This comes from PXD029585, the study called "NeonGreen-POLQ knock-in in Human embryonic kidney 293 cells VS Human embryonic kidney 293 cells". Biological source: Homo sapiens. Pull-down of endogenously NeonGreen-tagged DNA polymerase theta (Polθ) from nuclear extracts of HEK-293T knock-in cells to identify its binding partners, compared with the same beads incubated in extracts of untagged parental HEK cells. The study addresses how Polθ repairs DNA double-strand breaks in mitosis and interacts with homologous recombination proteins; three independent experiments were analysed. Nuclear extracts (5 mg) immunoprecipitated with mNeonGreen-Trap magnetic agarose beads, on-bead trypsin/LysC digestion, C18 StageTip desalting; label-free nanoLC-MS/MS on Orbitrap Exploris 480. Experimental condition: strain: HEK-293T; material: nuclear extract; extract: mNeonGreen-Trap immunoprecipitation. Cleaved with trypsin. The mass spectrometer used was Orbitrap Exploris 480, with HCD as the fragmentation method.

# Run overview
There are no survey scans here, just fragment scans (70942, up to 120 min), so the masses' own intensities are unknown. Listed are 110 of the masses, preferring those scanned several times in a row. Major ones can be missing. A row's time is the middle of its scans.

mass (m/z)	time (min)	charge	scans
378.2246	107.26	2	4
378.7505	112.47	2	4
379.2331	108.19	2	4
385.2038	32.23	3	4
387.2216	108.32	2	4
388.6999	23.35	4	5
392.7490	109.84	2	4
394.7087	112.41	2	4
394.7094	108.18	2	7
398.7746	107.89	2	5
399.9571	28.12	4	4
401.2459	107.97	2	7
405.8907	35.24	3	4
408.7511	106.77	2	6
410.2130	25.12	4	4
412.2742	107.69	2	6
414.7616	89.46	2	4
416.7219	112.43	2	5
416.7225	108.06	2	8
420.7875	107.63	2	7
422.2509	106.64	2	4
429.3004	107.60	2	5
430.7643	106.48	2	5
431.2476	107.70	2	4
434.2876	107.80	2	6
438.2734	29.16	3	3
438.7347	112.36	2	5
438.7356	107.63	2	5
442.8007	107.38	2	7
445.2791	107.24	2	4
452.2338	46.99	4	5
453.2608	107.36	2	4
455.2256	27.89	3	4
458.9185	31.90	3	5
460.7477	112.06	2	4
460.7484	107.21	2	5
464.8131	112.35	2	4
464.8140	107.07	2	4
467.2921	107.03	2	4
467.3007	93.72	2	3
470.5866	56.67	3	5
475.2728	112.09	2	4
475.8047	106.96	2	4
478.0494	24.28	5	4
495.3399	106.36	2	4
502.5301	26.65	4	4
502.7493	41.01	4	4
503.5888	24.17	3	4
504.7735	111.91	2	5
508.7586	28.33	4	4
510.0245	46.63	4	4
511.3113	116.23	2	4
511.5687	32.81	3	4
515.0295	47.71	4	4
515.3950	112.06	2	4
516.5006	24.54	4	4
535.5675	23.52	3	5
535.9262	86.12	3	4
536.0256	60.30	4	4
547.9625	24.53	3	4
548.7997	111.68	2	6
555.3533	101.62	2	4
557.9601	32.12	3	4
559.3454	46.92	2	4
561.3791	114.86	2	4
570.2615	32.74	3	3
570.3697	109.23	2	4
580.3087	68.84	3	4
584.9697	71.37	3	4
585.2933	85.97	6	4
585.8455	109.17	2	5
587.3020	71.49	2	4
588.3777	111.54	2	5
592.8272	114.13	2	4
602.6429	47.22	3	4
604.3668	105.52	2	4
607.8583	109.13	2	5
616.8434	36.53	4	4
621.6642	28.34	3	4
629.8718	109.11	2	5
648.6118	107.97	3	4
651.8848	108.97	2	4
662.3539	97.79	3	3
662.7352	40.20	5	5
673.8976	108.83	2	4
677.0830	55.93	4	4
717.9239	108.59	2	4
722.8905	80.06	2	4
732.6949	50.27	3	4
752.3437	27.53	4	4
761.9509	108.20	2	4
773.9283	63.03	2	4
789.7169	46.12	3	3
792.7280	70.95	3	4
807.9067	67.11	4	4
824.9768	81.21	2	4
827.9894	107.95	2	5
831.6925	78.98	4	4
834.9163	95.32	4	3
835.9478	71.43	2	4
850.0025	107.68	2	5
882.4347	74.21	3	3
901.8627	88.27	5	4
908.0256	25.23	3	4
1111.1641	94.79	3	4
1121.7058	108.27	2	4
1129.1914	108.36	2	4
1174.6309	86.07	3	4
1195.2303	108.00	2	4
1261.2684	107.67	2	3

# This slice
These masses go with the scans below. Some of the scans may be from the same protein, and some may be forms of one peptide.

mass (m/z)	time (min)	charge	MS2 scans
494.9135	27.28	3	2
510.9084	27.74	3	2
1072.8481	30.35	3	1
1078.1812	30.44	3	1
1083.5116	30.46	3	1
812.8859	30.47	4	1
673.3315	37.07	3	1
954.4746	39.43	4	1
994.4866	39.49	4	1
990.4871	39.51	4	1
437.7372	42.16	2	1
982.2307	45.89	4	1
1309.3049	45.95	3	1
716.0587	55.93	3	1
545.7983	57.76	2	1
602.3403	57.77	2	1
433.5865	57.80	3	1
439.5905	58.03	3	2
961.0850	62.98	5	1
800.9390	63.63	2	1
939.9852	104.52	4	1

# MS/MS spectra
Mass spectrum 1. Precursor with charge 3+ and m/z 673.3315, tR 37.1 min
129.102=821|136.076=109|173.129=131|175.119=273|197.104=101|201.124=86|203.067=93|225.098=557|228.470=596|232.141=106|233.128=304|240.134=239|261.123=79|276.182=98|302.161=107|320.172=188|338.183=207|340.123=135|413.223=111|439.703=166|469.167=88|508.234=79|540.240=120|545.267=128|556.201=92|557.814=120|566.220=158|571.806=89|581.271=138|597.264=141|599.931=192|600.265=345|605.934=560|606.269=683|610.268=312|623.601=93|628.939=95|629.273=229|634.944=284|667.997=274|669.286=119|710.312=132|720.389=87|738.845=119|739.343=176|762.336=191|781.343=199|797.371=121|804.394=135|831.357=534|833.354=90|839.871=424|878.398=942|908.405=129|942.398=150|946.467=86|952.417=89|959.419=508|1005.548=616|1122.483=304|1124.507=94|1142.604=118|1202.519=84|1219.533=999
What it could be: no confident match

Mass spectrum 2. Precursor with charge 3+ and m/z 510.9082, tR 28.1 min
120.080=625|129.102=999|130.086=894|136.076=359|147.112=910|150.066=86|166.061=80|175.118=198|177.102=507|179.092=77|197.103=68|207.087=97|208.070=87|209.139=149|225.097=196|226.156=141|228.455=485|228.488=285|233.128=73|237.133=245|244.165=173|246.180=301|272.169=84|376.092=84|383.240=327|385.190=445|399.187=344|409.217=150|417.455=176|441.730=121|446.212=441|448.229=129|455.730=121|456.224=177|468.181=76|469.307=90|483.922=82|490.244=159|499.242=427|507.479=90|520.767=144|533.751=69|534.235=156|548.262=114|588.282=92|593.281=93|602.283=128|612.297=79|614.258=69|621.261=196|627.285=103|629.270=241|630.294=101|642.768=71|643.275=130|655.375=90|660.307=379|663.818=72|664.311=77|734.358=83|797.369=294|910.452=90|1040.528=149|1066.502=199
What it could be:
1. GFSRPDHLSC(triox)HVK [90%]
Fragment ions: 147.112 (y1+), 246.180 (y2+), 383.240 (y3+), 534.235 (y4+), 621.261 (y5+), 734.358 (y6+), 663.818 (y11++), 448.229 (b4+), 660.307 (b6+), 797.369 (b7+), 399.187 (b7++), 910.452 (b8+), 455.730 (b8++), 499.242 (b9++), 643.275 (b11++), 129.102 (y1-H2O+), 130.086 (y1-NH3+), 490.244 (b9-H2O++), 177.102 (a2+), 209.139 (int(HV-CO)), 237.133 (int(HV)), 376.092 (int(SC(triox)H)), 120.080 (imm F)

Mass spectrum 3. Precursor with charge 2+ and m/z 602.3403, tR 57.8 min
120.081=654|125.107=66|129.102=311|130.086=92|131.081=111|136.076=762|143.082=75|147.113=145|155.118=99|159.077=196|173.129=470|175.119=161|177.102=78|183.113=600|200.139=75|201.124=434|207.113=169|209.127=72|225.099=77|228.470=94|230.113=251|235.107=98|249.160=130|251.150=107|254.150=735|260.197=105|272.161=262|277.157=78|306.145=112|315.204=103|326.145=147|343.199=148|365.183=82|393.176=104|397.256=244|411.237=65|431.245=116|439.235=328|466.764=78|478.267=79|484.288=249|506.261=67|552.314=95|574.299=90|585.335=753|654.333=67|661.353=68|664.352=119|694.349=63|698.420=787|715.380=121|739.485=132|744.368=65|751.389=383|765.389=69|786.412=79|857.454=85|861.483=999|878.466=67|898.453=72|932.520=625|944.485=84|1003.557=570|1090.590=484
What it could be:
1. LSAAYITSHLK [99%]
Fragment ions: 147.113 (y1+), 260.197 (y2+), 397.256 (y3+), 484.288 (y4+), 585.335 (y5+), 698.420 (y6+), 861.483 (y7+), 431.245 (y7++), 932.520 (y8+), 466.764 (y8++), 1003.557 (y9+), 1090.590 (y10+), 201.124 (b2+), 272.161 (b3+), 343.199 (b4+), 506.261 (b5+), 944.485 (b9+), 129.102 (y1-H2O+), 130.086 (y1-NH3+), 183.113 (b2-H2O+), 254.150 (b3-H2O+), 173.129 (a2+), 315.204 (a4+), 478.267 (a5+), 131.081 (int(SA-CO)), 143.082 (int(AA)), 159.077 (int(SA)), 207.113 (int(AY-CO)), 225.099 (int(SH)), 230.113 (int(SAA)), 235.107 (int(AY)), 249.160 (int(YI-CO)), 251.150 (int(HL)), 277.157 (int(YI)), 306.145 (int(AAY)), 326.145 (int(TSH)), 393.176 (int(SAAY)), 136.076 (imm Y)

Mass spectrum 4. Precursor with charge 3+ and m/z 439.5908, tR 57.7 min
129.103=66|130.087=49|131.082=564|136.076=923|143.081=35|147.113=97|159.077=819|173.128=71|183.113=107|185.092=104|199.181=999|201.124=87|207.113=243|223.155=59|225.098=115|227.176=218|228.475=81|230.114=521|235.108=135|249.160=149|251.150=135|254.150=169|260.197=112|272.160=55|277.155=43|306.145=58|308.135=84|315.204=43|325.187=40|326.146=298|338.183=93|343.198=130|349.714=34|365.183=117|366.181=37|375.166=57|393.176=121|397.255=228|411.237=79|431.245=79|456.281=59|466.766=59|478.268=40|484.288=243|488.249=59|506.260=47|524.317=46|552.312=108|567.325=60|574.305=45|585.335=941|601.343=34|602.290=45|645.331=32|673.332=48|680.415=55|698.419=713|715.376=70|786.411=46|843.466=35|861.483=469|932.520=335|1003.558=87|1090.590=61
Against scan 3, the neutral mass is about 113.08 Da heavier. The peaks in common include that scan's y5+, y6+, y7+, y7++, y8+, y8++, y9+ and y10+. Moved by the same mass: that scan's b4+ to 456.281 (b5+ here).
What it could be:
1. LLSAAYITSHLK [99%]
Fragment ions: 147.113 (y1+), 260.197 (y2+), 397.255 (y3+), 484.288 (y4+), 585.335 (y5+), 698.419 (y6+), 349.714 (y6++), 861.483 (y7+), 431.245 (y7++), 932.520 (y8+), 466.766 (y8++), 1003.558 (y9+), 1090.590 (y10+), 227.176 (b2+), 456.281 (b5+), 129.103 (y1-H2O+), 130.087 (y1-NH3+), 567.325 (y5-H2O+), 680.415 (y6-H2O+), 843.466 (y7-H2O+), 199.181 (a2+), 131.082 (int(SA-CO)), 143.081 (int(AA)), 159.077 (int(SA)), 173.128 (int(LS-CO)), 183.113 (int(LS-H2O)), 201.124 (int(LS)), 207.113 (int(AY-CO)), 223.155 (int(HL-CO)), 225.098 (int(SH)), 230.114 (int(SAA)), 235.108 (int(AY)), 249.160 (int(YI-CO)), 251.150 (int(HL)), 254.150 (int(LSA-H2O)), 272.160 (int(LSA)), 277.155 (int(YI)), 306.145 (int(AAY)), 308.135 (int(TSH-H2O)), 326.146 (int(TSH)), 338.183 (int(SHL)), 343.198 (int(LSAA)), 393.176 (int(SAAY)), 136.076 (imm Y)

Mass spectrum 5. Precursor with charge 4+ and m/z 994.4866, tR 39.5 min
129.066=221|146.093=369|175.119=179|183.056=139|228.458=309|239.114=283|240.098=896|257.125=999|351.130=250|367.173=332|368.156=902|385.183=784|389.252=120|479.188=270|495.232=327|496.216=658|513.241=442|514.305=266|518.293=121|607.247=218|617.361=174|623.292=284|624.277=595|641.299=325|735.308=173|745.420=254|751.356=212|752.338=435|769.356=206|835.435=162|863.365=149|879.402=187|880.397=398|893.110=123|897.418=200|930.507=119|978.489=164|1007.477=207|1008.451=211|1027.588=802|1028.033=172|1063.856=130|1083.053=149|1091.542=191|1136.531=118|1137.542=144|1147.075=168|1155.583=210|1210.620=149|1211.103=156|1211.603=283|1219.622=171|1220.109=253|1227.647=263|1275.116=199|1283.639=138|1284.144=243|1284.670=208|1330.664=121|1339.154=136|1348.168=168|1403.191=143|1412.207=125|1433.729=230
What it could be:
1. QQQQQQQQQQQQQQQQQQHVTSW(diox)PGKQVETLR [85%]
2. something else [15%]
Fragment ions: 175.119 (y1+), 389.252 (y3+), 518.293 (y4+), 617.361 (y5+), 745.420 (y6+), 1027.588 (y9+), 1433.729 (y12+), 835.435 (y14++), 1155.583 (y19++), 1219.622 (y20++), 1283.639 (y21++), 257.125 (b2+), 385.183 (b3+), 513.241 (b4+), 641.299 (b5+), 769.356 (b6+), 897.418 (b7+), 1227.647 (y10-H2O+), 1147.075 (y19-NH3++), 1211.103 (y20-NH3++), 1275.116 (y21-NH3++), 1339.154 (y22-NH3++), 1403.191 (y23-NH3++), 239.114 (b2-H2O+), 240.098 (b2-NH3+), 367.173 (b3-H2O+), 368.156 (b3-NH3+), 495.232 (b4-H2O+), 496.216 (b4-NH3+), 623.292 (b5-H2O+), 624.277 (b5-NH3+), 752.338 (b6-NH3+), 879.402 (b7-H2O+), 880.397 (b7-NH3+), 1008.451 (b8-NH3+), 1211.603 (y20-NH3++ iso1), 1284.144 (y21++ iso1)

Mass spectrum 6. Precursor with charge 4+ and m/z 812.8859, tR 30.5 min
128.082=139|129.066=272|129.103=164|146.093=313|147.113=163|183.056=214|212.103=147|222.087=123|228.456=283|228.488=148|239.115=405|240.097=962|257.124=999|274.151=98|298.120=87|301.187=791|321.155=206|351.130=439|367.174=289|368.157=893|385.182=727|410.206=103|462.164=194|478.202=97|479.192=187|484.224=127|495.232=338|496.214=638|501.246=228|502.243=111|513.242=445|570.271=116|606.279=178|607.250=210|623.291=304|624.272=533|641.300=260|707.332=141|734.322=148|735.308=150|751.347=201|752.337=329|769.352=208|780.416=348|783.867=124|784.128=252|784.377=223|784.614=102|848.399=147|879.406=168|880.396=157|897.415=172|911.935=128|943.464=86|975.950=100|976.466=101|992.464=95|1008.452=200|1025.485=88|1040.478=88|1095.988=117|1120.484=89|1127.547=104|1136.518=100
What it could be:
1. QQQQQQQQQQQQQQQQQQHVTSW(diox)PGK [40%]
2. something else [60%]
Fragment ions: 147.113 (y1+), 301.187 (y3+), 606.279 (y5+), 707.332 (y6+), 943.464 (y8+), 257.124 (b2+), 385.182 (b3+), 513.242 (b4+), 641.300 (b5+), 769.352 (b6+), 897.415 (b7+), 1025.485 (b8+), 129.103 (y1-H2O+), 501.246 (y4-H2O+), 783.867 (y13-NH3++), 911.935 (y15-NH3++), 975.950 (y16-NH3++), 239.115 (b2-H2O+), 240.097 (b2-NH3+), 367.174 (b3-H2O+), 368.157 (b3-NH3+), 495.232 (b4-H2O+), 496.214 (b4-NH3+), 623.291 (b5-H2O+), 624.272 (b5-NH3+), 751.347 (b6-H2O+), 752.337 (b6-NH3+), 879.406 (b7-H2O+), 880.396 (b7-NH3+), 1008.452 (b8-NH3+), 1136.518 (b9-NH3+)

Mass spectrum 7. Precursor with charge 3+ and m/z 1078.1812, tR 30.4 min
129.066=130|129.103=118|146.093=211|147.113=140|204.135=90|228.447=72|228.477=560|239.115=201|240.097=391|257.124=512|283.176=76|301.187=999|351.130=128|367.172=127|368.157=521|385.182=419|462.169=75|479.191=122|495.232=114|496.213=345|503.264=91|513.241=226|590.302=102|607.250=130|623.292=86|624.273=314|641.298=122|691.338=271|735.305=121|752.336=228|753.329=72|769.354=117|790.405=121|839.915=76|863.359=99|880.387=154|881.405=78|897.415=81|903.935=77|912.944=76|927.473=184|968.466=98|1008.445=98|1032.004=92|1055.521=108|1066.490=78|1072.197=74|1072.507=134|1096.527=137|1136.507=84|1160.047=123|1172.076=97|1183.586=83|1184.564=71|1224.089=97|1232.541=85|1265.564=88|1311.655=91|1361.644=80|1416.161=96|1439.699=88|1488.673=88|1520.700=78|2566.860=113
Against scan 5, this peptide measures about 742.40 Da lighter. Shared peaks include scan 5's b2+, b3+, b4+, b5+, b6+ and b7+. Shifted by that mass: that scan's y12+ to 691.338 (y6+ here).
What it could be:
1. QQQQQQQQQQQQQQQQQQHVTSW(ox)PGK [90%]
Fragment ions: 147.113 (y1+), 204.135 (y2+), 301.187 (y3+), 503.264 (y4+), 590.302 (y5+), 691.338 (y6+), 790.405 (y7+), 927.473 (y8+), 1055.521 (y9+), 1183.586 (y10+), 1311.655 (y11+), 1439.699 (y12+), 257.124 (b2+), 385.182 (b3+), 513.241 (b4+), 641.298 (b5+), 769.354 (b6+), 897.415 (b7+), 129.103 (y1-H2O+), 283.176 (y3-H2O+), 839.915 (y14-NH3++), 903.935 (y15-NH3++), 1032.004 (y17-NH3++), 1160.047 (y19-NH3++), 1224.089 (y20-NH3++), 1416.161 (y23-NH3++), 239.115 (b2-H2O+), 240.097 (b2-NH3+), 367.172 (b3-H2O+), 368.157 (b3-NH3+), 495.232 (b4-H2O+), 496.213 (b4-NH3+), 623.292 (b5-H2O+), 624.273 (b5-NH3+), 752.336 (b6-NH3+), 880.387 (b7-NH3+), 1008.445 (b8-NH3+), 1136.507 (b9-NH3+), 1520.700 (b12-NH3+), 1072.507 (precursor-NH3+++)

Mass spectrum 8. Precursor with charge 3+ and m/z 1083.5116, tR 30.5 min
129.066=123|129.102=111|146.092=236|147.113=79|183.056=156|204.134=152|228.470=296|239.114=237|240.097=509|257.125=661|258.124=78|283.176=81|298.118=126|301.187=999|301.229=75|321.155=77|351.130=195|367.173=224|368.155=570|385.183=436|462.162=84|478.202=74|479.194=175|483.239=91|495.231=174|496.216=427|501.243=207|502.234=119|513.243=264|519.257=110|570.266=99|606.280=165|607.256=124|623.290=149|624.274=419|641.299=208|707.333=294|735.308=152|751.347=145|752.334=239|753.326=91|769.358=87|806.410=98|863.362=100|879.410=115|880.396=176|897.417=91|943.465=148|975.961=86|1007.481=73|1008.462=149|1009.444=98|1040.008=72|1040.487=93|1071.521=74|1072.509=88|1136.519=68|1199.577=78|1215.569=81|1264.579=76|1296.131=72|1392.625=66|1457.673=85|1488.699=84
Against scan 5, the neutral mass is about 726.40 Da lighter. Shared peaks include that scan's b2+, b3+, b4+, b5+, b6+ and b7+. Shifted by that mass: that scan's y9+ to 301.187 (y3+ here), y12+ to 707.333 (y6+ here).
What it could be:
1. QQQQQQQQQQQQQQQQQQHVTSW(diox)PGK [90%]
Fragment ions: 147.113 (y1+), 204.134 (y2+), 301.187 (y3+), 519.257 (y4+), 606.280 (y5+), 707.333 (y6+), 806.410 (y7+), 943.465 (y8+), 1071.521 (y9+), 1199.577 (y10+), 257.125 (b2+), 385.183 (b3+), 513.243 (b4+), 641.299 (b5+), 769.358 (b6+), 897.417 (b7+), 129.102 (y1-H2O+), 283.176 (y3-H2O+), 501.243 (y4-H2O+), 502.234 (y4-NH3+), 975.961 (y16-NH3++), 239.114 (b2-H2O+), 240.097 (b2-NH3+), 367.173 (b3-H2O+), 368.155 (b3-NH3+), 495.231 (b4-H2O+), 496.216 (b4-NH3+), 623.290 (b5-H2O+), 624.274 (b5-NH3+), 751.347 (b6-H2O+), 752.334 (b6-NH3+), 879.410 (b7-H2O+), 880.396 (b7-NH3+), 1008.462 (b8-NH3+), 1136.519 (b9-NH3+), 1264.579 (b10-NH3+), 1392.625 (b11-NH3+)

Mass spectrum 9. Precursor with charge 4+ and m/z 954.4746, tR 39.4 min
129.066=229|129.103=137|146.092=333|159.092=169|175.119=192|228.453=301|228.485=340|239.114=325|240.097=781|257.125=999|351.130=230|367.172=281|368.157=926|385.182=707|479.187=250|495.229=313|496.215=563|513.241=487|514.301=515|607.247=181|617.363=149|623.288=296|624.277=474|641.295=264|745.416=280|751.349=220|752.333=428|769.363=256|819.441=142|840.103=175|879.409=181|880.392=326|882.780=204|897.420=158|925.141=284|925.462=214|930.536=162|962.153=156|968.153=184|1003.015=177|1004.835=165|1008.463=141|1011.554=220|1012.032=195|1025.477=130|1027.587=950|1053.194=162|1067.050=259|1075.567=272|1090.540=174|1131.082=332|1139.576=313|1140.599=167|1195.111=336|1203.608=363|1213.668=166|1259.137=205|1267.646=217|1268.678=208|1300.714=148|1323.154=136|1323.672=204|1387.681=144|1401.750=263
Relative to scan 5, this peptide measures about 160.05 Da lighter. Recurring here: scan 5's b4+, b5+, b6+, b7+, y1+, y5+, y6+ and y9+. Shifted by that mass, divided by the ion's charge: scan 5's y19++ to 1075.567 (y18++ here), y20++ to 1139.576 (y19++ here), y21++ to 1203.608 (y20++ here).
What it could be:
1. QQQQQQQQQQQQQQQQQHVTSWPGKQVETLR [99%]
Fragment ions: 175.119 (y1+), 617.363 (y5+), 745.416 (y6+), 930.536 (y8+), 1027.587 (y9+), 514.301 (y9++), 1213.668 (y10+), 1300.714 (y11+), 1401.750 (y12+), 819.441 (y14++), 1075.567 (y18++), 1139.576 (y19++), 1203.608 (y20++), 1267.646 (y21++), 257.125 (b2+), 385.182 (b3+), 513.241 (b4+), 641.295 (b5+), 769.363 (b6+), 897.420 (b7+), 1025.477 (b8+), 1003.015 (y17-NH3++), 1067.050 (y18-NH3++), 1131.082 (y19-NH3++), 1195.111 (y20-NH3++), 1259.137 (y21-NH3++), 1323.154 (y22-NH3++), 239.114 (b2-H2O+), 240.097 (b2-NH3+), 367.172 (b3-H2O+), 368.157 (b3-NH3+), 495.229 (b4-H2O+), 496.215 (b4-NH3+), 623.288 (b5-H2O+), 624.277 (b5-NH3+), 751.349 (b6-H2O+), 752.333 (b6-NH3+), 879.409 (b7-H2O+), 880.392 (b7-NH3+), 159.092 (imm W)

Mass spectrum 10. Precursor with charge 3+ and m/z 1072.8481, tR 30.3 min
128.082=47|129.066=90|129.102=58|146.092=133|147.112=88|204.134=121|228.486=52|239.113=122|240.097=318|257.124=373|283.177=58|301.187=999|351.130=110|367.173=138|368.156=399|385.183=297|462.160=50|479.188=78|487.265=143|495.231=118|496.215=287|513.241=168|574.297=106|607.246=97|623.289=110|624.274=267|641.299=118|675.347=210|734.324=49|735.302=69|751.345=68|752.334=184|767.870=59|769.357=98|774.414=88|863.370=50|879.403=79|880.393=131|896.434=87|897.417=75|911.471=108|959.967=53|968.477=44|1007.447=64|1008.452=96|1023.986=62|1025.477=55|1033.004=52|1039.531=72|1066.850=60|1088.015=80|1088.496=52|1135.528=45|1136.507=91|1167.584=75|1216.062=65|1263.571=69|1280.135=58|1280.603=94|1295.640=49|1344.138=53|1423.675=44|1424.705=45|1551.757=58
Compared with scan 7, the neutral mass is about 16.00 Da lighter. Shared peaks include scan 7's b3+, b4+, b5+, b6+, b7+, y1+, y2+ and y3+. Moved by the same mass: that scan's y4+ to 487.265, y5+ to 574.297, y6+ to 675.347, y7+ to 774.414, y8+ to 911.471.
What it could be:
1. QQQQQQQQQQQQQQQQQQHVTSWPGK [99%]
Fragment ions: 147.112 (y1+), 204.134 (y2+), 301.187 (y3+), 487.265 (y4+), 574.297 (y5+), 675.347 (y6+), 774.414 (y7+), 911.471 (y8+), 1039.531 (y9+), 1167.584 (y10+), 1295.640 (y11+), 1551.757 (y13+), 968.477 (y16++), 257.124 (b2+), 385.183 (b3+), 513.241 (b4+), 641.299 (b5+), 769.357 (b6+), 897.417 (b7+), 1025.477 (b8+), 129.102 (y1-H2O+), 283.177 (y3-H2O+), 767.870 (y13-NH3++), 959.967 (y16-NH3++), 1023.986 (y17-NH3++), 1088.015 (y18-NH3++), 1344.138 (y22-NH3++), 239.113 (b2-H2O+), 240.097 (b2-NH3+), 367.173 (b3-H2O+), 368.156 (b3-NH3+), 495.231 (b4-H2O+), 496.215 (b4-NH3+), 623.289 (b5-H2O+), 624.274 (b5-NH3+), 751.345 (b6-H2O+), 752.334 (b6-NH3+), 879.403 (b7-H2O+), 880.393 (b7-NH3+), 1008.452 (b8-NH3+), 1135.528 (b9-H2O+), 1136.507 (b9-NH3+), 1263.571 (b10-H2O+), 1066.850 (precursor-H2O+++)

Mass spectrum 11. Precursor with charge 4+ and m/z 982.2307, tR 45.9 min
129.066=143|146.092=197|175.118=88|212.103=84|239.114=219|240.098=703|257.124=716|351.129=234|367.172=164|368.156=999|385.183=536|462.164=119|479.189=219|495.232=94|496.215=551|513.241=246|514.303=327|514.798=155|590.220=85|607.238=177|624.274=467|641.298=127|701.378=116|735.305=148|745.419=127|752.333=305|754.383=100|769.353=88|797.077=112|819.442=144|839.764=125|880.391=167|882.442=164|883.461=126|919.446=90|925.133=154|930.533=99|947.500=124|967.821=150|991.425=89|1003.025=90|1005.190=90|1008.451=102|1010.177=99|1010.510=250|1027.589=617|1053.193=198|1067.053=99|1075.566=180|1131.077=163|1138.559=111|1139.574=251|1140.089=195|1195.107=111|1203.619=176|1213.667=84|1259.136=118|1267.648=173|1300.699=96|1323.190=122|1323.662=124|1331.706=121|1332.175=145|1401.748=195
Relative to scan 5, this peptide measures about 49.02 Da lighter. The peaks in common include that scan's y1+, y6+ and y9+.
What it could be:
1. (pyro)-QQQQQQQQQQQQQQQQQQHVTSWPGKQVETLR [99%]
Fragment ions: 175.118 (y1+), 745.419 (y6+), 930.533 (y8+), 1027.589 (y9+), 514.303 (y9++), 1213.667 (y10+), 1300.699 (y11+), 1401.748 (y12+), 701.378 (y12++), 819.442 (y14++), 947.500 (y16++), 1075.566 (y18++), 1203.619 (y20++), 1267.648 (y21++), 240.098 (b2+), 368.156 (b3+), 496.215 (b4+), 624.274 (b5+), 752.333 (b6+), 880.391 (b7+), 1008.451 (b8+), 1003.025 (y17-NH3++), 1067.053 (y18-NH3++), 1131.077 (y19-NH3++), 1195.107 (y20-NH3++), 1259.136 (y21-NH3++), 351.129 (b3-NH3+), 479.189 (b4-NH3+), 735.305 (b6-NH3+), 991.425 (b8-NH3+), 212.103 (a2+), 257.124 (int(QQ)), 385.183 (int(QQQ)), 513.241 (int(QQQQ))

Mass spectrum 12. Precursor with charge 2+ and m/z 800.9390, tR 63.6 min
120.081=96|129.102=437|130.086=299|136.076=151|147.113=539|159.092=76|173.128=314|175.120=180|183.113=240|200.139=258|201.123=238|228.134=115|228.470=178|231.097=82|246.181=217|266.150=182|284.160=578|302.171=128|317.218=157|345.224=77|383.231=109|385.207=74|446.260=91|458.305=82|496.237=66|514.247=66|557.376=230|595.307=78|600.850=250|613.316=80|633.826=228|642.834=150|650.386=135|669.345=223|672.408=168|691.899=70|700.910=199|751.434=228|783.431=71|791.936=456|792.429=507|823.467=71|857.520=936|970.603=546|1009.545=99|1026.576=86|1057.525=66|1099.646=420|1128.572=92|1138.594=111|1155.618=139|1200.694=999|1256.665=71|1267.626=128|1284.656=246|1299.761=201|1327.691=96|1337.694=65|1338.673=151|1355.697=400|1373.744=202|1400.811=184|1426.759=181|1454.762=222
What it could be:
1. QVETLRLWEEAVK [99%]
Fragment ions: 147.113 (y1+), 246.181 (y2+), 317.218 (y3+), 446.260 (y4+), 1373.744 (y11+), 228.134 (b2+), 1026.576 (b8+), 1155.618 (b9+), 1284.656 (b10+), 642.834 (b10++), 1355.697 (b11+), 1454.762 (b12+), 129.102 (y1-H2O+), 130.086 (y1-NH3+), 823.467 (b7-NH3+), 1009.545 (b8-NH3+), 1138.594 (b9-NH3+), 1267.626 (b10-NH3+), 633.826 (b10-H2O++), 1337.694 (b11-H2O+), 1338.673 (b11-NH3+), 669.345 (b11-H2O++), 200.139 (a2+), 1256.665 (a10+), 791.936 (precursor-H2O++), 792.429 (precursor-NH3++), 159.092 (imm W)
Likely also present: VTTVTEIGKDVIGLR [z=2] - 175.120 (y1+), 201.123 (b2+), 302.171 (b3+), 345.224 (y3+), 557.376 (y5+), 672.408 (y6+), 857.520 (y8+), 970.603 (y9+), 1099.646 (y10+), 1200.694 (y11+), 1299.761 (y12+), 1400.811 (y13+)

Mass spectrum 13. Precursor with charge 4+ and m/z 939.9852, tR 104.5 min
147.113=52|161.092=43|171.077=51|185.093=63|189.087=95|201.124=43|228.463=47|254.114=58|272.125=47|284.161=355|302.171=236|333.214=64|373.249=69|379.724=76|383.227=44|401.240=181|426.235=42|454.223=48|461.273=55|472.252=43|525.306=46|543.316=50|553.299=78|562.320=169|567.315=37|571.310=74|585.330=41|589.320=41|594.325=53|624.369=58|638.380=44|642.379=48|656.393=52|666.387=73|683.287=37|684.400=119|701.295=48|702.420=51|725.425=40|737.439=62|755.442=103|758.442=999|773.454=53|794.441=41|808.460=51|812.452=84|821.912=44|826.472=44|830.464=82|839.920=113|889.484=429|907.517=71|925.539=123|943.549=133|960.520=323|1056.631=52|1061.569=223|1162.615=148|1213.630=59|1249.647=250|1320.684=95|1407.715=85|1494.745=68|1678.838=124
What it could be:
1. TSLVSTIAGILSTVTTSSSGTNPSSSASTTAMPVTQSVK [99%]
Fragment ions: 147.113 (y1+), 333.214 (y3+), 461.273 (y4+), 562.320 (y5+), 758.442 (y7+), 379.724 (y7++), 889.484 (y8+), 960.520 (y9+), 1061.569 (y10+), 1162.615 (y11+), 1249.647 (y12+), 1320.684 (y13+), 1407.715 (y14+), 1494.745 (y15+), 1678.838 (y17+), 839.920 (y17++), 189.087 (b2+), 302.171 (b3+), 401.240 (b4+), 589.320 (b6+), 830.464 (b9+), 943.549 (b10+), 1056.631 (b11+), 472.252 (y9-NH3++), 171.077 (b2-H2O+), 284.161 (b3-H2O+), 383.227 (b4-H2O+), 571.310 (b6-H2O+), 684.400 (b7-H2O+), 812.452 (b9-H2O+), 925.539 (b10-H2O+), 161.092 (a2+), 185.093 (int(PS)), 201.124 (int(SL)), 254.114 (int(PSS-H2O)), 272.125 (int(PSS)), 426.235 (int(PVTQ))

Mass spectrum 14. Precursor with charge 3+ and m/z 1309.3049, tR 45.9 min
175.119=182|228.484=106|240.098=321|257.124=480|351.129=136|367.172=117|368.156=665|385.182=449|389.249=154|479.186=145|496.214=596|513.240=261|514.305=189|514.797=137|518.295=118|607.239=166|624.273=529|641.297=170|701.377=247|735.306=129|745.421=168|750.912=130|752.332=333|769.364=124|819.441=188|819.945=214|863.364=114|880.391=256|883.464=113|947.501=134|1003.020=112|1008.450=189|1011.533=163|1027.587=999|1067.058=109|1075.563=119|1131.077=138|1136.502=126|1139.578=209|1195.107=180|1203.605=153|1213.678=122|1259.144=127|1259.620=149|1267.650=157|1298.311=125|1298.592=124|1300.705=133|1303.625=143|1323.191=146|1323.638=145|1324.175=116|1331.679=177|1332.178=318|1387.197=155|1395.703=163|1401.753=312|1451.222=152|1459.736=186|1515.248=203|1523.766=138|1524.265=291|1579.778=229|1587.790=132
Same neutral mass as scan 11, in a different charge state and at about the same time. Recurring here: that scan's y11+, y12+, y12++, y14++, y16++, y18++, y20++ and y21++.
What it could be:
1. (pyro)-QQQQQQQQQQQQQQQQQQHVTSWPGKQVETLR [99%]
Fragment ions: 175.119 (y1+), 389.249 (y3+), 518.295 (y4+), 745.421 (y6+), 1027.587 (y9+), 514.305 (y9++), 1213.678 (y10+), 1300.705 (y11+), 1401.753 (y12+), 701.377 (y12++), 750.912 (y13++), 819.441 (y14++), 883.464 (y15++), 947.501 (y16++), 1011.533 (y17++), 1075.563 (y18++), 1139.578 (y19++), 1203.605 (y20++), 1267.650 (y21++), 1331.679 (y22++), 1395.703 (y23++), 1459.736 (y24++), 1523.766 (y25++), 1587.790 (y26++), 240.098 (b2+), 368.156 (b3+), 496.214 (b4+), 624.273 (b5+), 752.332 (b6+), 880.391 (b7+), 1008.450 (b8+), 1136.502 (b9+), 1003.020 (y17-NH3++), 1067.058 (y18-NH3++), 1131.077 (y19-NH3++), 1195.107 (y20-NH3++), 1259.144 (y21-NH3++), 1387.197 (y23-NH3++), 1451.222 (y24-NH3++), 1515.248 (y25-NH3++), 351.129 (b3-NH3+), 479.186 (b4-NH3+), 607.239 (b5-NH3+), 735.306 (b6-NH3+), 863.364 (b7-NH3+), 1303.625 (precursor-NH3+++), 257.124 (int(QQ)), 385.182 (int(QQQ)), 513.240 (int(QQQQ)), 819.945 (y14++ iso1), 1332.178 (y22++ iso1), 1524.265 (y25++ iso1)

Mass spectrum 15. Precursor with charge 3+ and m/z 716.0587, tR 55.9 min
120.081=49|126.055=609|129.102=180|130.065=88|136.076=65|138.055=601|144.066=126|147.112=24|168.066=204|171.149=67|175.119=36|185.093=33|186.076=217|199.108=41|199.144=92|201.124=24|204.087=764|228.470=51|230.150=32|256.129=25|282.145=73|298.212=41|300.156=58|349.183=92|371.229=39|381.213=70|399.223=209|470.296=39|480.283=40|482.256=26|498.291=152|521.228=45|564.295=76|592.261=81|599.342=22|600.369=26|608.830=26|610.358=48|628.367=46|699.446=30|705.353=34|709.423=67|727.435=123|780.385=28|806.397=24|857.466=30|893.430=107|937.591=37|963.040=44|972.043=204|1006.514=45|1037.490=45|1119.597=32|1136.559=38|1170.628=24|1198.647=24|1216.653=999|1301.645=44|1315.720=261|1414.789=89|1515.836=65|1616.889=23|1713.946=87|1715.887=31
What it could be:
1. KTPTTVVPLISTIAGDSSR with O-linked sugar of composition HexNAc1 (+203.079 Da) (unlocalised) [90%]
Fragment ions: 175.119 (y1+), 349.183 (y3+), 521.228 (y5+), 705.353 (y7+), 806.397 (y8+), 893.430 (y9+), 1006.514 (y10+), 1119.597 (y11+), 1216.653 (y12+), 608.830 (y12++), 1315.720 (y13+), 1414.789 (y14+), 1515.836 (y15+), 1616.889 (y16+), 1713.946 (y17+), 857.466 (y17++), 230.150 (b2+), 628.367 (b6+), 727.435 (b7+), 1198.647 (y12-H2O+), 610.358 (b6-H2O+), 709.423 (b7-H2O+), 600.369 (a6+), 138.055 (ox HexNAc fragment), 144.066 (ox HexNAc fragment), 168.066 (ox HexNAc-2H2O), 186.076 (ox HexNAc-H2O), 204.087 (ox HexNAc), 972.043 (Y0++), 171.149 (int(VV-CO)), 199.108 (int(TP)), 199.144 (int(VV)), 201.124 (int(TV)), 282.145 (int(TPT-H2O)), 300.156 (int(TPT)), 399.223 (int(PTTV)), 498.291 (int(PTTVV))

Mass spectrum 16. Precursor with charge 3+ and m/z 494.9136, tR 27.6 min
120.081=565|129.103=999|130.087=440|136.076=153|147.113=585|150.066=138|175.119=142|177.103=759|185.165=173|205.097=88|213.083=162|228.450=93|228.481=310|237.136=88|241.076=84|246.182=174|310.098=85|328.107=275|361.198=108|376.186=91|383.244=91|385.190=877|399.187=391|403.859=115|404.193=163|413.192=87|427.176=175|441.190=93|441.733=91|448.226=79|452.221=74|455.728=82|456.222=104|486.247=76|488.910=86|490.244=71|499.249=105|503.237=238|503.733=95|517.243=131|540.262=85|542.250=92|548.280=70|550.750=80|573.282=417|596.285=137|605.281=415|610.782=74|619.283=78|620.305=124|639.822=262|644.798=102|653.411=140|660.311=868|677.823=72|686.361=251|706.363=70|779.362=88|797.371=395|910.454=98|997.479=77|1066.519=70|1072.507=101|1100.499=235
Relative to scan 2, this peptide measures about 47.98 Da lighter. Recurring here: that scan's b7+, b7++, b8+, b8++, b9++, y1+, y2+ and y3+. Moved by the same mass, divided by the ion's charge: that scan's b11++ to 619.283, y4+ to 486.247, y5+ to 573.282, y6+ to 686.361, y11++ to 639.822.
What it could be:
1. GFSRPDHLSCHVK [99%]
Fragment ions: 147.113 (y1+), 246.182 (y2+), 383.244 (y3+), 486.247 (y4+), 573.282 (y5+), 686.361 (y6+), 639.822 (y11++), 205.097 (b2+), 448.226 (b4+), 660.311 (b6+), 797.371 (b7+), 399.187 (b7++), 910.454 (b8+), 455.728 (b8++), 997.479 (b9+), 499.249 (b9++), 1100.499 (b10+), 550.750 (b10++), 619.283 (b11++), 129.103 (y1-H2O+), 130.087 (y1-NH3+), 779.362 (b7-H2O+), 490.244 (b9-H2O++), 177.103 (a2+), 488.910 (precursor-H2O+++), 213.083 (int(CH-CO)), 237.136 (int(HV)), 241.076 (int(CH)), 310.098 (int(SCH-H2O)), 328.107 (int(SCH)), 427.176 (int(SCHV)), 441.190 (int(HLSC)), 456.222 (int(SRPD)), 120.081 (imm F)

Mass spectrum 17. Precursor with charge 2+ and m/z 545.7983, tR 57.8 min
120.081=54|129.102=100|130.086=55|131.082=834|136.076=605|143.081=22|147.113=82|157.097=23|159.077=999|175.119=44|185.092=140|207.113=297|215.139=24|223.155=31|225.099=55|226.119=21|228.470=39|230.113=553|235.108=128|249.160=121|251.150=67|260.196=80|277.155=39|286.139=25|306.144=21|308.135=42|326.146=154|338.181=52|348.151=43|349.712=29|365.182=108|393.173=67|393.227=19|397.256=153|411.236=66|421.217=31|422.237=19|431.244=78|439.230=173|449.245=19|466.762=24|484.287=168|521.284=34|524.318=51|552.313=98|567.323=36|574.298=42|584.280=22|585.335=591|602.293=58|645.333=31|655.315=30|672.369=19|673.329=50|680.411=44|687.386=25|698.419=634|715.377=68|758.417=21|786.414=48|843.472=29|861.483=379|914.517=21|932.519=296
Compared with scan 3, this peptide measures about 113.08 Da lighter. The peaks in common include scan 3's y3+, y4+, y5+, y6+, y7+, y7++, y8+ and y8++. Moved by the same mass: that scan's b3+ to 159.077 (b2+ here), b4+ to 230.113 (b3+ here), b5+ to 393.173 (b4+ here).
What it could be:
1. SAAYITSHLK [99%]
Fragment ions: 147.113 (y1+), 260.196 (y2+), 397.256 (y3+), 484.287 (y4+), 585.335 (y5+), 698.419 (y6+), 349.712 (y6++), 861.483 (y7+), 431.244 (y7++), 932.519 (y8+), 466.762 (y8++), 159.077 (b2+), 230.113 (b3+), 393.173 (b4+), 129.102 (y1-H2O+), 130.086 (y1-NH3+), 567.323 (y5-H2O+), 680.411 (y6-H2O+), 843.472 (y7-H2O+), 422.237 (y7-H2O++), 131.082 (a2+), 365.182 (a4+), 143.081 (int(AA)), 207.113 (int(AY-CO)), 215.139 (int(IT)), 223.155 (int(HL-CO)), 225.099 (int(SH)), 235.108 (int(AY)), 249.160 (int(YI-CO)), 251.150 (int(HL)), 277.155 (int(YI)), 306.144 (int(AAY)), 308.135 (int(TSH-H2O)), 326.146 (int(TSH)), 338.181 (int(SHL)), 439.230 (int(ITSH)), 136.076 (imm Y)

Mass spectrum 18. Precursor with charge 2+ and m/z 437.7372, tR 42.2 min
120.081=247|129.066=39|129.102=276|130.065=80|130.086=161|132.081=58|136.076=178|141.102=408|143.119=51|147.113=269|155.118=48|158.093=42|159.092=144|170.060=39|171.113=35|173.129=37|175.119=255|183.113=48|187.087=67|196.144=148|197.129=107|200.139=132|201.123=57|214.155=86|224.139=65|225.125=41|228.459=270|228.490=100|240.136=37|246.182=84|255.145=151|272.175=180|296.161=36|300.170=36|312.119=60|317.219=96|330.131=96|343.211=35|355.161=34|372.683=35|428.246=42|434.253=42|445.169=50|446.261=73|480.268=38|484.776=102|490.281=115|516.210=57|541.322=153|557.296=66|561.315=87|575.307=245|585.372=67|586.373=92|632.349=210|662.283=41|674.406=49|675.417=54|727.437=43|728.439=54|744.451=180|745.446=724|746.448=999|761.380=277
Compared with scan 12, the neutral mass is about 726.40 Da lighter. Shared peaks include that scan's y1+, y2+, y3+ and y4+. Shifted by that mass: that scan's b8+ to 300.170 (b2+ here).
What it could be:
1. LWEEAVK [99%]
Fragment ions: 147.113 (y1+), 246.182 (y2+), 317.219 (y3+), 446.261 (y4+), 575.307 (y5+), 761.380 (y6+), 300.170 (b2+), 129.102 (y1-H2O+), 130.086 (y1-NH3+), 428.246 (y4-H2O+), 557.296 (y5-H2O+), 372.683 (y6-NH3++), 272.175 (a2+), 312.119 (int(EEA-H2O)), 330.131 (int(EEA)), 445.169 (int(WEE)), 516.210 (int(WEEA)), 159.092 (imm W)

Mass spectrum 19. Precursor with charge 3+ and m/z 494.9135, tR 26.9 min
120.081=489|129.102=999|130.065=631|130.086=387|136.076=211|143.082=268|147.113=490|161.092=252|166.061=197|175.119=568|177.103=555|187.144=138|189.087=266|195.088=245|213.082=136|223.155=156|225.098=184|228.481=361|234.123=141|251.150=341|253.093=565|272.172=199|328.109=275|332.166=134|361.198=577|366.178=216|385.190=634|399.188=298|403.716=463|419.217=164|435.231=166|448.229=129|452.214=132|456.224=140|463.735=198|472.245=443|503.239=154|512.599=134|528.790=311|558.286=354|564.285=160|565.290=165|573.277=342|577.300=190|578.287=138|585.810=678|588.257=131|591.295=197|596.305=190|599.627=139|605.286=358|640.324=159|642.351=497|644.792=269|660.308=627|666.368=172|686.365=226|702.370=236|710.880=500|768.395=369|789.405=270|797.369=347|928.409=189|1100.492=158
The same precursor as scan 16. Recurring here: scan 16's b4+, b6+, b7+, b7++, b10+, y1+, y5+ and y6+.
What it could be:
1. GFSRPDHLSCHVK [99%]
Fragment ions: 147.113 (y1+), 573.277 (y5+), 686.365 (y6+), 596.305 (y10++), 448.229 (b4+), 660.308 (b6+), 797.369 (b7+), 399.188 (b7++), 1100.492 (b10+), 129.102 (y1-H2O+), 130.086 (y1-NH3+), 177.103 (a2+), 328.109 (int(SCH)), 366.178 (int(DHL)), 120.081 (imm F)

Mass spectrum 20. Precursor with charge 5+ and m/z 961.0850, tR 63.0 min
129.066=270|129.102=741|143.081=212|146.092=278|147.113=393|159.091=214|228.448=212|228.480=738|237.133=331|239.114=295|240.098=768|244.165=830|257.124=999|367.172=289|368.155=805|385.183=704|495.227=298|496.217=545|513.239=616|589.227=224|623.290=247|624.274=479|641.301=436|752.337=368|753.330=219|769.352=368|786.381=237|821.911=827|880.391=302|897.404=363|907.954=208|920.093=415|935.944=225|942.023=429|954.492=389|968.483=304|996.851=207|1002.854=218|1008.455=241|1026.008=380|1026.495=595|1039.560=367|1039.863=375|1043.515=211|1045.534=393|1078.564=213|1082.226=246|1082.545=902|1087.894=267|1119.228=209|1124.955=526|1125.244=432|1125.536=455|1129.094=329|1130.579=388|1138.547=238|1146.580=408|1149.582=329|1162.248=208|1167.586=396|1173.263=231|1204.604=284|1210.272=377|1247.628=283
What it could be:
1. QQQQQQQQQQQQQQQQQQHVTSWPGKQVETLRLWEEAVK with an M+3 precursor [85%]
2. something else [15%]
Fragment ions: 147.113 (y1+), 942.023 (y16++), 1078.564 (y18++), 1129.094 (y19++), 1087.894 (y27+++), 1130.579 (y28+++), 1173.263 (y29+++), 257.124 (b2+), 385.183 (b3+), 513.239 (b4+), 641.301 (b5+), 769.352 (b6+), 897.404 (b7+), 129.102 (y1-H2O+), 239.114 (b2-H2O+), 240.098 (b2-NH3+), 367.172 (b3-H2O+), 368.155 (b3-NH3+), 495.227 (b4-H2O+), 496.217 (b4-NH3+), 623.290 (b5-H2O+), 624.274 (b5-NH3+), 752.337 (b6-NH3+), 880.391 (b7-NH3+), 1008.455 (b8-NH3+), 237.133 (int(HV)), 159.091 (imm W)

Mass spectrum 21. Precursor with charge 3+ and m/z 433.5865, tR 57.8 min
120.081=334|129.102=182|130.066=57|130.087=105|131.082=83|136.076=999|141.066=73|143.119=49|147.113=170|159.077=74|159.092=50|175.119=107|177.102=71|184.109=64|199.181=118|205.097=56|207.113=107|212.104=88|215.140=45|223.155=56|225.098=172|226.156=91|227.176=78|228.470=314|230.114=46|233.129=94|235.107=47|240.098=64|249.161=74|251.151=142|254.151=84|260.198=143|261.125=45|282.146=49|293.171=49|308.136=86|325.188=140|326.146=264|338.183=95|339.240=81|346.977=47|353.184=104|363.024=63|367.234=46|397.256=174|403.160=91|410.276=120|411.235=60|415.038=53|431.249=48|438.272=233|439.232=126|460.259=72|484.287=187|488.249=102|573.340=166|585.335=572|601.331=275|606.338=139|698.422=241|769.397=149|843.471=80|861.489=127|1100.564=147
Relative to scan 4, this peptide measures about 18.01 Da lighter. Recurring here: scan 4's y1+, y2+, y3+, y4+, y5+, y6+, y7+ and y7++. Shifted by that mass: that scan's b5+ to 438.272.
What it could be:
1. LLS(-h2o)AAYITSHLK [85%]
2. something else [15%]
Fragment ions: 147.113 (y1+), 260.198 (y2+), 397.256 (y3+), 484.287 (y4+), 585.335 (y5+), 293.171 (y5++), 698.422 (y6+), 861.489 (y7+), 431.249 (y7++), 227.176 (b2+), 367.234 (b4+), 438.272 (b5+), 601.331 (b6+), 129.102 (y1-H2O+), 130.087 (y1-NH3+), 843.471 (y7-H2O+), 199.181 (a2+), 339.240 (a4+), 410.276 (a5+), 573.340 (a6+), 141.066 (int(S(-h2o)A)), 207.113 (int(AY-CO)), 212.104 (int(S(-h2o)AA)), 215.140 (int(IT)), 223.155 (int(HL-CO)), 225.098 (int(SH)), 235.107 (int(AY)), 251.151 (int(HL)), 254.151 (int(LS(-h2o)A)), 308.136 (int(TSH-H2O)), 325.188 (int(LS(-h2o)AA)), 326.146 (int(TSH)), 338.183 (int(SHL)), 439.232 (int(ITSH)), 136.076 (imm Y)

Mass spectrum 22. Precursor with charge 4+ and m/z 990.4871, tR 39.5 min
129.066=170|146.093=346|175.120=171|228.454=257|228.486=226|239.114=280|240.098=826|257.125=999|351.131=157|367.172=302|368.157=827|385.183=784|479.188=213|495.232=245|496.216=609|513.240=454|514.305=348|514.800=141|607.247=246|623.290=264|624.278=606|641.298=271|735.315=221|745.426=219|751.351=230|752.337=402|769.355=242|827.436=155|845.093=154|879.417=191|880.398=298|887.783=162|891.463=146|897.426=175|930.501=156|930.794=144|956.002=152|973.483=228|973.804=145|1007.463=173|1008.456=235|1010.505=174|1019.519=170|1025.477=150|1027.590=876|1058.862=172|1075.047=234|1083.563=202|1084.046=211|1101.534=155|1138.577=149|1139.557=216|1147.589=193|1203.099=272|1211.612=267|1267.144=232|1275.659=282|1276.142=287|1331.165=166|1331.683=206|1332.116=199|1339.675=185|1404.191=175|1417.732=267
Relative to scan 7, the neutral mass is about 726.40 Da heavier. Shared peaks include that scan's b2+, b3+, b4+, b5+, b6+ and b7+. Shifted by that mass: scan 7's y3+ to 1027.590 (y9+ here), y6+ to 1417.732 (y12+ here).
What it could be:
1. QQQQQQQQQQQQQQQQQQHVTSW(ox)PGKQVETLR [70%]
2. something else [30%]
Fragment ions: 175.120 (y1+), 745.426 (y6+), 1027.590 (y9+), 514.305 (y9++), 1417.732 (y12+), 827.436 (y14++), 891.463 (y15++), 1019.519 (y17++), 1083.563 (y18++), 1147.589 (y19++), 1211.612 (y20++), 1275.659 (y21++), 1339.675 (y22++), 257.125 (b2+), 385.183 (b3+), 513.240 (b4+), 641.298 (b5+), 769.355 (b6+), 897.426 (b7+), 1025.477 (b8+), 1010.505 (y17-H2O++), 1075.047 (y18-NH3++), 1138.577 (y19-H2O++), 1203.099 (y20-NH3++), 1267.144 (y21-NH3++), 1331.165 (y22-NH3++), 239.114 (b2-H2O+), 240.098 (b2-NH3+), 367.172 (b3-H2O+), 368.157 (b3-NH3+), 495.232 (b4-H2O+), 496.216 (b4-NH3+), 623.290 (b5-H2O+), 624.278 (b5-NH3+), 751.351 (b6-H2O+), 752.337 (b6-NH3+), 879.417 (b7-H2O+), 880.398 (b7-NH3+), 1007.463 (b8-H2O+), 1008.456 (b8-NH3+)

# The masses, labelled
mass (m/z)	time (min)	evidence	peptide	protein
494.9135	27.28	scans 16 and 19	GFSRPDHLSCHVK	VEZF1
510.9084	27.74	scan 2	GFSRPDHLSC(triox)HVK	VEZF1
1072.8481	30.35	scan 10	QQQQQQQQQQQQQQQQQQHVTSWPGK	VEZF1
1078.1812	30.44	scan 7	QQQQQQQQQQQQQQQQQQHVTSW(ox)PGK	VEZF1
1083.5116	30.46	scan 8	QQQQQQQQQQQQQQQQQQHVTSW(diox)PGK	VEZF1
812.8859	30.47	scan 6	QQQQQQQQQQQQQQQQQQHVTSW(diox)PGK (only a guess)	VEZF1, if the peptide is right
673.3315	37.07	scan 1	no label	-
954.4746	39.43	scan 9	QQQQQQQQQQQQQQQQQHVTSWPGKQVETLR	VEZF1
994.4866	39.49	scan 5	QQQQQQQQQQQQQQQQQQHVTSW(diox)PGKQVETLR	VEZF1
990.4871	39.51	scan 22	QQQQQQQQQQQQQQQQQQHVTSW(ox)PGKQVETLR (uncertain)	VEZF1, if the peptide is right
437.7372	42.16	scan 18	LWEEAVK	VEZF1
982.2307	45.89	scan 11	(pyro)-QQQQQQQQQQQQQQQQQQHVTSWPGKQVETLR	VEZF1
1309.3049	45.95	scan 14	(pyro)-QQQQQQQQQQQQQQQQQQHVTSWPGKQVETLR	VEZF1
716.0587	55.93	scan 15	KTPTTVVPLISTIAGDSSR with O-linked sugar of composition HexNAc1 (+203.079 Da); the site is not settled	VEZF1
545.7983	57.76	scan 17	SAAYITSHLK	VEZF1
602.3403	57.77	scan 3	LSAAYITSHLK	VEZF1
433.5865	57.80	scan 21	LLS(-h2o)AAYITSHLK	VEZF1
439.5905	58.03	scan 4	LLSAAYITSHLK	VEZF1
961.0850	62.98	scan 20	QQQQQQQQQQQQQQQQQQHVTSWPGKQVETLRLWEEAVK with an M+3 precursor	VEZF1
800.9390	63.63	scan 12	QVETLRLWEEAVK	VEZF1
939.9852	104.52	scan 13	TSLVSTIAGILSTVTTSSSGTNPSSSASTTAMPVTQSVK	VEZF1

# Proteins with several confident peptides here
- Scans 2, 3, 4, 5, 7, 8, 9, 10, 11, 12, 13, 14, 15, 16, 17, 18, 19, 20 and 21: 12 peptides of Vascular endothelial zinc finger 1 (VEZF1, Q14119). These scans cover residues 107-164, 240-252, 295-306 and 337-375 of its 521 residues. Scans 6 and 22 may belong here too.